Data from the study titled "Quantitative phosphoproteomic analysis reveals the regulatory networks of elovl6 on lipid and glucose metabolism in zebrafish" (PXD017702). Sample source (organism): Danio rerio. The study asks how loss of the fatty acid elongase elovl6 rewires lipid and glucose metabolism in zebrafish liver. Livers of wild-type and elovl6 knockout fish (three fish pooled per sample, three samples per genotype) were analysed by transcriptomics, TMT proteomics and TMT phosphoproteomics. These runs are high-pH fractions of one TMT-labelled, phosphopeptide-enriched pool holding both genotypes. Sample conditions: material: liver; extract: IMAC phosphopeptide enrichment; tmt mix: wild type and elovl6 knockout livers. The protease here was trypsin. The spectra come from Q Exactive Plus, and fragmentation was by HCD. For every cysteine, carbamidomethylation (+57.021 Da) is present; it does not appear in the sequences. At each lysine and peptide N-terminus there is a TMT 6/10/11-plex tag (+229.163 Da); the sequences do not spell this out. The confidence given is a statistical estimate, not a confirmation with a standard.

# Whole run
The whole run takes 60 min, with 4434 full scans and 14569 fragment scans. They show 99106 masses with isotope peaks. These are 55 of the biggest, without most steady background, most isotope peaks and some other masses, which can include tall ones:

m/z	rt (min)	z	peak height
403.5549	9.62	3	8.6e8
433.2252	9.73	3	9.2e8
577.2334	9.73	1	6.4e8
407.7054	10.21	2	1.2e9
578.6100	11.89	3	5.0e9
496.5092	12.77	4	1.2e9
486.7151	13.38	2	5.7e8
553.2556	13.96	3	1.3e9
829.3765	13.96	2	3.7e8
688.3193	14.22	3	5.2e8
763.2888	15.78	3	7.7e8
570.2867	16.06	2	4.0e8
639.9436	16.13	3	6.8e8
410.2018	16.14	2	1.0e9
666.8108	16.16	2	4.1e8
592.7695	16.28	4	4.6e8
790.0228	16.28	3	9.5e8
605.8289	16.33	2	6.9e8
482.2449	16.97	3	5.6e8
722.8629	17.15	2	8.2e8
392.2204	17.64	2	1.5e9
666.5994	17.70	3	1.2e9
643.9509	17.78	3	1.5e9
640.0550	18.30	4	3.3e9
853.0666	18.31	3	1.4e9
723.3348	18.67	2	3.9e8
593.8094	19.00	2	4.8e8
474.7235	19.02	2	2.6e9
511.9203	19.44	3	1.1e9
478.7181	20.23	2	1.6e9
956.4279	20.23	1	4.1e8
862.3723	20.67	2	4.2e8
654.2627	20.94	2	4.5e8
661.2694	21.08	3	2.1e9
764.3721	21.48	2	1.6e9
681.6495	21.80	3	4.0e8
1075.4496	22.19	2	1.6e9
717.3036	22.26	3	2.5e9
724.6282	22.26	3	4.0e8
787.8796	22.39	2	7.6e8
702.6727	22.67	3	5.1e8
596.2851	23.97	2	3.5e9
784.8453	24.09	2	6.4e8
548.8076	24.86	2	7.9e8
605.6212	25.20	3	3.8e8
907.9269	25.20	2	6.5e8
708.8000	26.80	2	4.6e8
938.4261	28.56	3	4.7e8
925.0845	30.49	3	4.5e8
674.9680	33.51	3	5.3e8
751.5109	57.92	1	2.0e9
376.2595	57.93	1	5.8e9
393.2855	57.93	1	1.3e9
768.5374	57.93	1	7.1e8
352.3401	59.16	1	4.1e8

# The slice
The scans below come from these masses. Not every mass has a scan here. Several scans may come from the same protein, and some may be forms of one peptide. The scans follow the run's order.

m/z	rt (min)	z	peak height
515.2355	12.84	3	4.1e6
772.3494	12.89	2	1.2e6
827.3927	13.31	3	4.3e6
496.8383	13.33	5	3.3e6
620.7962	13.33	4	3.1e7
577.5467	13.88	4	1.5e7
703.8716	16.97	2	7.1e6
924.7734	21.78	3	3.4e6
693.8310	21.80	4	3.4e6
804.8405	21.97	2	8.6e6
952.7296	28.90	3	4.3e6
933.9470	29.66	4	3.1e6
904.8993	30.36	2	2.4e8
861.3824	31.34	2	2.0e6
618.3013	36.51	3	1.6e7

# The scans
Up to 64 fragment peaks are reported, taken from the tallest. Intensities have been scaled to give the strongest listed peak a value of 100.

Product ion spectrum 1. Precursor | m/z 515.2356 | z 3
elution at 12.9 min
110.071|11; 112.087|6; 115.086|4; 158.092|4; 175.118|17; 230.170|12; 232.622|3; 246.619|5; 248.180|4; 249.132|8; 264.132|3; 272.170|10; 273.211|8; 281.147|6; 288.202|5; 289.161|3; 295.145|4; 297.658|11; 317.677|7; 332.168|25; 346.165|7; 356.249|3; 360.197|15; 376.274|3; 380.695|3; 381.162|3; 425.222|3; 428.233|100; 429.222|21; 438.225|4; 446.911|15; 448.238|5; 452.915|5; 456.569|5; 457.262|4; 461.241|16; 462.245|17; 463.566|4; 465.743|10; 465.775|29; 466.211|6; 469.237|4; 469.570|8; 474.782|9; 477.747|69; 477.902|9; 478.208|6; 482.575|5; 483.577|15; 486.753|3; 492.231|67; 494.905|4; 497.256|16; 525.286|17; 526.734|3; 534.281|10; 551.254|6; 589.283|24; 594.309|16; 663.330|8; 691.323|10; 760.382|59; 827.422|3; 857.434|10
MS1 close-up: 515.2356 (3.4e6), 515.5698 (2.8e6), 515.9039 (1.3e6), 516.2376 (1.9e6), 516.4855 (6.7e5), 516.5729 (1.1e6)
Candidate: M[+15.9949]DPPPS[+79.9663]PHANR
Match probability: 99%
From: Arf-GAP with GTPase, ANK repeat and PH domain-containing protein 1 (agap1, A0A8M3B0C5)
Fragment ions:
y1 175.118
y2 289.161
y3 360.197
y4 497.256
y4 2+ 249.132
y5 594.309
y5 2+ 297.658
y8 2+ 478.208
y9 2+ 526.734
b2 492.231
b3 589.283
y1-NH3 158.092
y6-H3PO4 663.330
y6-H3PO4 2+ 332.168
y7-H3PO4 760.382
y7-H3PO4 2+ 380.695
y8-H3PO4 857.434
y8-H3PO4 2+ 429.222
y9-H3PO4 2+ 477.747
b2-CH4SO 428.233
b3-CH4SO 525.286
parent-H3PO4 3+ 482.575
immonium H 110.071
immonium R-NH3 112.087
whole tag 230.170

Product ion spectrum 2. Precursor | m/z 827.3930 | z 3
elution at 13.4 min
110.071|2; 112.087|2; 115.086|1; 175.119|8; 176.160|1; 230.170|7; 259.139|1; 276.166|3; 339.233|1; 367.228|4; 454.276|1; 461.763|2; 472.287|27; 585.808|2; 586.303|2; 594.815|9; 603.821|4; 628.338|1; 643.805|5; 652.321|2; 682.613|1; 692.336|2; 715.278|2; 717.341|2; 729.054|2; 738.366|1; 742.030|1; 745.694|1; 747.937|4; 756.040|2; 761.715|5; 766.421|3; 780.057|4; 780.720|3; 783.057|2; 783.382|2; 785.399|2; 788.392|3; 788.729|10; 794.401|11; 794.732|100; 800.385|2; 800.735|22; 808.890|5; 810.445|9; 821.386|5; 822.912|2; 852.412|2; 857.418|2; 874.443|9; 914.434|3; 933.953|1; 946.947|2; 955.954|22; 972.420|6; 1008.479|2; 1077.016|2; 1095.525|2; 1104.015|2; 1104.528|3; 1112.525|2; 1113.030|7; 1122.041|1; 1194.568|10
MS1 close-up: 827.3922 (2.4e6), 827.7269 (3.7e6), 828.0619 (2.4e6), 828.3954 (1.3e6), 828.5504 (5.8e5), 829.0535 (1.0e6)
Candidate: HNQENINDHERPNT[+79.9663]PVTR
Match probability: 99%
From: RNA polymerase II elongation factor ELL2 (LOC565819, F1RAF7)
Fragment ions:
y1 175.119
y2 276.166
y4 472.287
y10 2+ 643.805
b1 367.228
b4 738.366
b5 852.412
b8 1194.568
b11 2+ 808.890
b12 2+ 857.418
b13 2+ 914.434
y2-NH3 259.139
y4-H2O 454.276
y7-H3PO4 766.421
y8-H3PO4 2+ 461.763
y10-H3PO4 2+ 594.815
y11-H3PO4 2+ 652.321
y14-H3PO4 2+ 822.912
y17-H3PO4 2+ 1008.479
b11-NH3 2+ 800.385
b14-H3PO4 2+ 955.954
b17-H3PO4 2+ 1104.528
a1 339.233
parent-H3PO4 3+ 794.732
parent-H2O 3+ 821.386
immonium H 110.071
immonium R-NH3 112.087
whole tag 230.170

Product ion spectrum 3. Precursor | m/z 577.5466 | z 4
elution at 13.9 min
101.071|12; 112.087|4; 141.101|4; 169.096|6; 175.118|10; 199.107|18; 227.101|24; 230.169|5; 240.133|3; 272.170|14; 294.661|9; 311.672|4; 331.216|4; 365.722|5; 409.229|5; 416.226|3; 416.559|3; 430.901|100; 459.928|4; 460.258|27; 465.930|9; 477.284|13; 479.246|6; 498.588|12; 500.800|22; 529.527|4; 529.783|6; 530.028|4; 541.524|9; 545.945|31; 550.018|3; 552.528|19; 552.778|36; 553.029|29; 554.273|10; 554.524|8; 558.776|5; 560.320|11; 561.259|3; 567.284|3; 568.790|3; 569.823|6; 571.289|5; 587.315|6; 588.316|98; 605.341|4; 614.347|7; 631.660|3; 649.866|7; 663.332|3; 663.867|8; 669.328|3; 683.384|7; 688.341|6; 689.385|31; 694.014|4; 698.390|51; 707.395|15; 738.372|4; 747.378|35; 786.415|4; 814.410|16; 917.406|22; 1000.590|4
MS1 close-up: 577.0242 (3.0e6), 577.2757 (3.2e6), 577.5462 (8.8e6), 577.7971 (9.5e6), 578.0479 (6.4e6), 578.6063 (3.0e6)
Candidate: TEQPEPAASS[+79.9663]PHKHPR
Match probability: 80%
Other contenders: TEQPEPAAS[+79.9663]SPHKHPR - 20%
From: RNA polymerase II elongation factor ELL2 (LOC565819, F1RAF7)
Fragment ions for the leading candidate:
y1 175.118
y2 272.170
y3 409.229
y6 1000.590
y6 2+ 500.800
y9 2+ 663.332
y11 2+ 747.378
y11 3+ 498.588
b1 331.216
b2 460.258
b3 588.316
b5 814.410
y9-H3PO4 2+ 614.347
y10-H3PO4 2+ 649.866
y11-H3PO4 2+ 698.390
y11-H2O 2+ 738.372
b3-NH3 571.289
a3 560.320
a5 786.415
internal PAA 240.133
immonium Q 101.071
immonium R-NH3 112.087
whole tag 230.169

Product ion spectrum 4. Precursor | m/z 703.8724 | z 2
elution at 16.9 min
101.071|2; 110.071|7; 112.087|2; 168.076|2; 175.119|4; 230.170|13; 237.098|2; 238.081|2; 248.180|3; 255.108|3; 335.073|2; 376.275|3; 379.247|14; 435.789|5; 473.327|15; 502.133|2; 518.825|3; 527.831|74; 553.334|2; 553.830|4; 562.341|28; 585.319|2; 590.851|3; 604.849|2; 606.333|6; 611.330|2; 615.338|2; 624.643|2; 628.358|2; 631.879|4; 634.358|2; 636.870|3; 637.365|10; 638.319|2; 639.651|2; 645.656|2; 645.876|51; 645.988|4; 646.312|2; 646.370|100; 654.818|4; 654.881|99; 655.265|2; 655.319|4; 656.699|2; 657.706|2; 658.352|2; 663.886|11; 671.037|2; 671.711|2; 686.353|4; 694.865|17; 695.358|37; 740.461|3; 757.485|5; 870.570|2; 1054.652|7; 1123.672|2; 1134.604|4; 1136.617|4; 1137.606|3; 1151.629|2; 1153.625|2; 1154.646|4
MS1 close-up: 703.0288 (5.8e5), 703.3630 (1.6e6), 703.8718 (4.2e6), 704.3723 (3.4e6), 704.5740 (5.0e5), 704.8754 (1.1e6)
Candidate: unidentified

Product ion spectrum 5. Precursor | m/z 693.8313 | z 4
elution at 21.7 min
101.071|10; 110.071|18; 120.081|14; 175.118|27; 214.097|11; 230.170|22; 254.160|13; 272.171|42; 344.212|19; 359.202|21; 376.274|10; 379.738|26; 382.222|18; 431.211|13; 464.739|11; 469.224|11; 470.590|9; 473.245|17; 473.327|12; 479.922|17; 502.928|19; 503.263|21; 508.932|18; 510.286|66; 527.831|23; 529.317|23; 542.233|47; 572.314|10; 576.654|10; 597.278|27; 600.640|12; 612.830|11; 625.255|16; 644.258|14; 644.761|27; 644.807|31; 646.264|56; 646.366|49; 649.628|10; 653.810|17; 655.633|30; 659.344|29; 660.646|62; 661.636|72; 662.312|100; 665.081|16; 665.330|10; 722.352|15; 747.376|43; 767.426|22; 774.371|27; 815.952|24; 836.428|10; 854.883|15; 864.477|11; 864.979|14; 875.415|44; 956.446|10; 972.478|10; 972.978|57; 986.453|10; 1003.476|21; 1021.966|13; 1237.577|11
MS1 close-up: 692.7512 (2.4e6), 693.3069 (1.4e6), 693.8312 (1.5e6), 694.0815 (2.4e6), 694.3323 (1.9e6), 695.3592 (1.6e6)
Candidate: NPS[+79.9663]PRPPGTHGQSFQTDSVNPSR
Match probability: 98%
From: Lymphocyte cytosolic protein 2a isoform X1 (lcp2a, A0AC58I876)
Fragment ions:
y1 175.118
y3 359.202
y4 473.245
y5 572.314
y6 659.344
y7 774.371
y8 875.415
y9 1003.476
y11 1237.577
y18 2+ 956.446
y20 3+ 722.352
b1 344.212
b5 2+ 431.211
y9-NH3 986.453
b3-H3PO4 510.286
b5-H3PO4 2+ 382.222
b14-H3PO4 2+ 836.428
immonium Q 101.071
immonium H 110.071
immonium F 120.081
whole tag 230.170

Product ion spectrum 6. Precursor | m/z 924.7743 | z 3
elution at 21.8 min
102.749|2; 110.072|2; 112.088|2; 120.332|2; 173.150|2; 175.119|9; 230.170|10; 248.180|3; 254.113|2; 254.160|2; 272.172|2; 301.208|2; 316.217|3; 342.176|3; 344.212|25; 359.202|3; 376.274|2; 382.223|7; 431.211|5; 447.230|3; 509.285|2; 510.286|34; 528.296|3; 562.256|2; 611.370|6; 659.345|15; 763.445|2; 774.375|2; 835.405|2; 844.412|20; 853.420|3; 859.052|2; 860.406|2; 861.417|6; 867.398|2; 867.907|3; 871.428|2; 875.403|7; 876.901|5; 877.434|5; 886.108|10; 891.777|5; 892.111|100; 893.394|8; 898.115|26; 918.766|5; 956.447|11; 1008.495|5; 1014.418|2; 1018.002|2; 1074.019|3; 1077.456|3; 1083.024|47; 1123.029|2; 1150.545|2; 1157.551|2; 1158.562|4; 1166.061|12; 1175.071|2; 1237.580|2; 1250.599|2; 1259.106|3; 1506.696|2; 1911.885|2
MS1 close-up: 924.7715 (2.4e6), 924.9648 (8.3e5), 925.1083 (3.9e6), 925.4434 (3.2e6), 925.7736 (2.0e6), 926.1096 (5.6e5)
The same neutral mass as scan 5, at another charge and at about the same time. Shared peaks include scan 5's b1, b5 2+, y1, y3, y6, y7, y11 and y18 2+.
Candidate: NPS[+79.9663]PRPPGTHGQSFQTDSVNPSR
Match probability: 90%
From: Lymphocyte cytosolic protein 2a isoform X1 (lcp2a, A0AC58I876)
Fragment ions:
y1 175.119
y3 359.202
y6 659.345
y7 774.375
y10 1150.545
y11 1237.580
y18 1911.885
y18 2+ 956.447
y20 2+ 1083.024
b1 344.212
b5 861.417
b5 2+ 431.211
y3-NH3 342.176
y20-H2O 2+ 1074.019
y22-H3PO4 2+ 1166.061
b3-H3PO4 510.286
b5-H3PO4 763.445
b5-H3PO4 2+ 382.223
b14-NH3 2+ 876.901
b17-H3PO4 2+ 1008.495
b20-H3PO4 2+ 1158.562
b22-H3PO4 2+ 1250.599
a1 316.217
parent-H3PO4 3+ 892.111
parent-H2O 3+ 918.766
internal PR 254.160
immonium H 110.072
immonium R-NH3 112.088
whole tag 230.170

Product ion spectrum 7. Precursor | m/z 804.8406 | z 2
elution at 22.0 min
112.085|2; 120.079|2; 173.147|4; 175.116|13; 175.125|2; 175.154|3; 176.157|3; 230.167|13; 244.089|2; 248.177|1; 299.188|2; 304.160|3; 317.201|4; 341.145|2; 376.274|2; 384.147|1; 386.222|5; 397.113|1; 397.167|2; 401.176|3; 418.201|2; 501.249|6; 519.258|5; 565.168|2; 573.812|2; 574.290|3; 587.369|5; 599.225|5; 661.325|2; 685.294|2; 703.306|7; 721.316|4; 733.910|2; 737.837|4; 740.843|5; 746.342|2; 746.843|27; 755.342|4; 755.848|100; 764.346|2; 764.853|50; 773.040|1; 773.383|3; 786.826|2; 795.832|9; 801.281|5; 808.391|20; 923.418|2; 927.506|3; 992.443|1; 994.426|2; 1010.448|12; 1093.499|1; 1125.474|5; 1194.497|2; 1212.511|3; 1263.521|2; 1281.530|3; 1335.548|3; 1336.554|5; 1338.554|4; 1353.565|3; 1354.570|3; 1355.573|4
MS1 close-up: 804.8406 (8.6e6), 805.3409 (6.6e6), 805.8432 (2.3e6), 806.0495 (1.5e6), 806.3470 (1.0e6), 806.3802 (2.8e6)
Candidate: S[+79.9663]SDSDFSGVNER
Match probability: 70%
Other contenders: SS[+79.9663]DSDFSGVNER - 30%
From: Nucleoside diphosphate kinase (nme4, A0AB40E4T4)
Fragment ions for the leading candidate:
y1 175.116
y2 304.160
y3 418.201
y5 574.290
y6 661.325
y7 808.391
y8 923.418
y9 1010.448
y10 1125.474
y11 1212.511
b1 397.167
b3 599.225
b5 801.281
y3-NH3 401.176
y9-H2O 992.443
y11-H2O 1194.497
b2-H3PO4 386.222
b3-H3PO4 501.249
b5-H3PO4 703.306
b8-H3PO4 994.426
b9-H3PO4 1093.499
parent-H3PO4 2+ 755.848
parent-H2O 2+ 795.832
internal NE 244.089
immonium R-NH3 112.085
immonium F 120.079
whole tag 230.167

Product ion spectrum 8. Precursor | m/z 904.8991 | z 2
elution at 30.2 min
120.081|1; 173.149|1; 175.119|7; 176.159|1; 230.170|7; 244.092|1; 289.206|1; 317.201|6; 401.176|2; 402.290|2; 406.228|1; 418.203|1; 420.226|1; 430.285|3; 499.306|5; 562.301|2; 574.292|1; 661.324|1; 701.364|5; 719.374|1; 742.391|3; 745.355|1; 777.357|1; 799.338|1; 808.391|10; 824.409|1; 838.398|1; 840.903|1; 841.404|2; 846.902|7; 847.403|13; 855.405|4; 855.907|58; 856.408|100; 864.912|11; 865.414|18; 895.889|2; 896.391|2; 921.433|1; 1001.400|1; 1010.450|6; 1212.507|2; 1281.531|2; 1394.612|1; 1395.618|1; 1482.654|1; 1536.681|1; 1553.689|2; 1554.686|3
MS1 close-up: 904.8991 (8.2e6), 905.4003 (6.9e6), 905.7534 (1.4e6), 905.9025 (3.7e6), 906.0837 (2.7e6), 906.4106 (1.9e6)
Candidate: SLS[+79.9663]SDSDFSGVNER
Match probability: 98%
From: Nucleoside diphosphate kinase (nme4, A0AB40E4T4)
Fragment ions:
y1 175.119
y3 418.203
y5 574.292
y6 661.324
y7 808.391
y9 1010.450
y11 1212.507
b1 317.201
b2 430.285
b5 799.338
b7 1001.400
y3-NH3 401.176
y12-H3PO4 1281.531
y13-H3PO4 1394.612
b3-H3PO4 499.306
b5-H3PO4 701.364
a1 289.206
a2 402.290
parent-H3PO4 2+ 855.907
parent-H2O 2+ 895.889
immonium F 120.081
whole tag 230.170
parent-H3PO4 2+ M+1 856.408
parent-H2O 2+ M+1 896.391
y13-H3PO4 M+1 1395.618

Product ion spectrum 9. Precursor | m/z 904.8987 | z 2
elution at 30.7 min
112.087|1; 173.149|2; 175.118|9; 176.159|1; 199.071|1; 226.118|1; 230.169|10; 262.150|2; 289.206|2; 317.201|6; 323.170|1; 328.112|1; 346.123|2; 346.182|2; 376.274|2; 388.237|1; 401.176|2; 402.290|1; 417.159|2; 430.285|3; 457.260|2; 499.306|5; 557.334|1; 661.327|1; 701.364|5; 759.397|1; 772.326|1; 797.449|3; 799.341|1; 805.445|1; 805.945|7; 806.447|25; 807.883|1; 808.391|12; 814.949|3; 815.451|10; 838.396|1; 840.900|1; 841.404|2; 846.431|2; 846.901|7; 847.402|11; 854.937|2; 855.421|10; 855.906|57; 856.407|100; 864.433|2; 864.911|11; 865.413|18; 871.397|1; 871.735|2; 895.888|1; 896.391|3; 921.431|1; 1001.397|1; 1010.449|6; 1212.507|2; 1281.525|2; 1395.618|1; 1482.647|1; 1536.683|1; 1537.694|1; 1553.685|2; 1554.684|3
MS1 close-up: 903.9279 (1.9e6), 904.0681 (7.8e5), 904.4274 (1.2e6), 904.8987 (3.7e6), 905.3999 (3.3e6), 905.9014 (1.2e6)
The same precursor as scan 8. Recurring here: scan 8's b2, b5, b7, y1, y6, y7, y9 and y11.
Candidate: SLS[+79.9663]SDSDFSGVNER
Match probability: 98%
From: Nucleoside diphosphate kinase (nme4, A0AB40E4T4)
Fragment ions:
y1 175.118
y6 661.327
y7 808.391
y9 1010.449
y11 1212.507
b1 317.201
b2 430.285
b5 799.341
b7 1001.397
y3-NH3 401.176
y12-H3PO4 1281.525
b3-H3PO4 499.306
b5-H3PO4 701.364
b13-H3PO4 1536.683
a1 289.206
a2 402.290
parent-H3PO4 2+ 855.906
parent-H2O 2+ 895.888
immonium R-NH3 112.087
whole tag 230.169
parent-H3PO4 2+ M+1 856.407
parent-H2O 2+ M+1 896.391
b13-H3PO4 M+1 1537.694

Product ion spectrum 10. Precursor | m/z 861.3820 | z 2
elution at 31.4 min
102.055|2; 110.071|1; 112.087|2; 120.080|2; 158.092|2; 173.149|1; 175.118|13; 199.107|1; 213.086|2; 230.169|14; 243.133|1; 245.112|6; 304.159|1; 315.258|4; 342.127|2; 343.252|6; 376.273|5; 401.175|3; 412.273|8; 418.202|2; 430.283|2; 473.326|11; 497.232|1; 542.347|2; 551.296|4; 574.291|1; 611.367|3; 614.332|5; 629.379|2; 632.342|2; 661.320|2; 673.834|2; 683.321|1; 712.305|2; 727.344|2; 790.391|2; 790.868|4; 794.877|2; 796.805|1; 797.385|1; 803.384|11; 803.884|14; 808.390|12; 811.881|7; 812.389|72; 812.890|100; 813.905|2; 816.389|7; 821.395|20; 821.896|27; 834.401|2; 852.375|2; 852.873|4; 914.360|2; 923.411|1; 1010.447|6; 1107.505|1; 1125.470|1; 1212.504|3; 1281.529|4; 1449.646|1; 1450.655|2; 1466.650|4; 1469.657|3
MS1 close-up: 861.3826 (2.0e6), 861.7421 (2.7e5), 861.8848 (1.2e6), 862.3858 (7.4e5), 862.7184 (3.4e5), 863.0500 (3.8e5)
Relative to scan 9, this peptide measures about 87.03 Da lighter. The peaks in common include scan 9's y1, y6, y7, y9 and y11. Shifted by that mass: scan 9's b2 to 343.252 (b1 here), b5 to 712.305 (b4 here), b7 to 914.360 (b6 here).
Candidate: LS[+79.9663]SDSDFSGVNER
Match probability: 80%
Other contenders: LSS[+79.9663]DSDFSGVNER - 20%
From: Nucleoside diphosphate kinase (nme4, A0AB40E4T4)
Fragment ions for the leading candidate:
y1 175.118
y2 304.159
y3 418.202
y5 574.291
y6 661.320
y7 808.390
y8 923.411
y9 1010.447
y10 1125.470
y11 1212.504
b1 343.252
b4 712.305
b6 914.360
y1-NH3 158.092
y3-NH3 401.175
y12-H3PO4 1281.529
b2-H3PO4 412.273
b4-H3PO4 614.332
b6-H3PO4 816.389
b9-H3PO4 1107.505
b12-H3PO4 1449.646
a1 315.258
parent-H3PO4 2+ 812.389
parent-H2O 2+ 852.375
immonium E 102.055
immonium R-NH3 112.087
immonium F 120.080
whole tag 230.169
parent-H3PO4 2+ M+1 812.890
parent-H2O 2+ M+1 852.873
b12-H3PO4 M+1 1450.655

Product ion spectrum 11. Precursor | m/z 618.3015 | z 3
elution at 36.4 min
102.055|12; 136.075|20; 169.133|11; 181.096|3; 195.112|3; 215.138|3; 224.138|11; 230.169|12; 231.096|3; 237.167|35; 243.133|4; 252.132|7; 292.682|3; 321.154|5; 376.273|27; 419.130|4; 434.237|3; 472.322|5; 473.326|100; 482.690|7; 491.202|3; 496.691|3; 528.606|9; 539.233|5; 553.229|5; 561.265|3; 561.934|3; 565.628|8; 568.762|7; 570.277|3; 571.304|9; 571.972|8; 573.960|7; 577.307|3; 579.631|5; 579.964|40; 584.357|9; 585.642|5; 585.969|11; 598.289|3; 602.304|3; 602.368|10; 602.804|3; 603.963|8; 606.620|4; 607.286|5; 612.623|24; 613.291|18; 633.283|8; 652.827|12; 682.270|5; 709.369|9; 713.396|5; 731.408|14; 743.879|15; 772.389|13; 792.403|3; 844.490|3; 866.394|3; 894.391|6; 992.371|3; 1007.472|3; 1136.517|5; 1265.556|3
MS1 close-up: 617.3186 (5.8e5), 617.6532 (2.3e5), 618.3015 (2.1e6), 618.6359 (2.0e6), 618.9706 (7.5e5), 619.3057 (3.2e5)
Candidate: no confident match

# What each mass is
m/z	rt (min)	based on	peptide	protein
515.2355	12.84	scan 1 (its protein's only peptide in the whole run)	M[+15.9949]DPPPS[+79.9663]PHANR	agap1 (rests on one peptide)
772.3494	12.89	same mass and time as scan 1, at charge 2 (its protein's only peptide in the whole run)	M[+15.9949]DPPPS[+79.9663]PHANR	agap1 (rests on one peptide)
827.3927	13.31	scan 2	HNQENINDHERPNT[+79.9663]PVTR	RNA polymerase II elongation factor ELL2 (F1RAF7)
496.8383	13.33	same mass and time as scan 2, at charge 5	HNQENINDHERPNT[+79.9663]PVTR	RNA polymerase II elongation factor ELL2 (F1RAF7)
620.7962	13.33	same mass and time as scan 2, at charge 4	HNQENINDHERPNT[+79.9663]PVTR	RNA polymerase II elongation factor ELL2 (F1RAF7)
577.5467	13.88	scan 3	TEQPEPAASS[+79.9663]PHKHPR (site uncertain)	RNA polymerase II elongation factor ELL2 (F1RAF7)
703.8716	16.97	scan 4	unassigned	-
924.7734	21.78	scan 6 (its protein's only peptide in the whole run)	NPS[+79.9663]PRPPGTHGQSFQTDSVNPSR	lcp2a (rests on one peptide)
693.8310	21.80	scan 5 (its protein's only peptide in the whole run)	NPS[+79.9663]PRPPGTHGQSFQTDSVNPSR	lcp2a (rests on one peptide)
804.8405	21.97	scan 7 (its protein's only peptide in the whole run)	S[+79.9663]SDSDFSGVNER (site uncertain)	nme4 (rests on one peptide)
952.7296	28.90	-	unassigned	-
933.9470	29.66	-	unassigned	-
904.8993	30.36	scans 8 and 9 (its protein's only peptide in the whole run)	SLS[+79.9663]SDSDFSGVNER	nme4 (rests on one peptide)
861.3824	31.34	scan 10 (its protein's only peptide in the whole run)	LS[+79.9663]SDSDFSGVNER (site uncertain)	nme4 (rests on one peptide)
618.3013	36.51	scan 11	unassigned	-

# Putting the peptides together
- Scans 2 and 3: 2 peptides of RNA polymerase II elongation factor ELL2 (LOC565819, F1RAF7). These scans cover residues 397-412 and 457-474 of its 593 residues.
- Scans 7, 8, 9 and 10: 3 peptides of Nucleoside diphosphate kinase (nme4, A0AB40E4T4). These scans cover residues 33-46 of its 193 residues.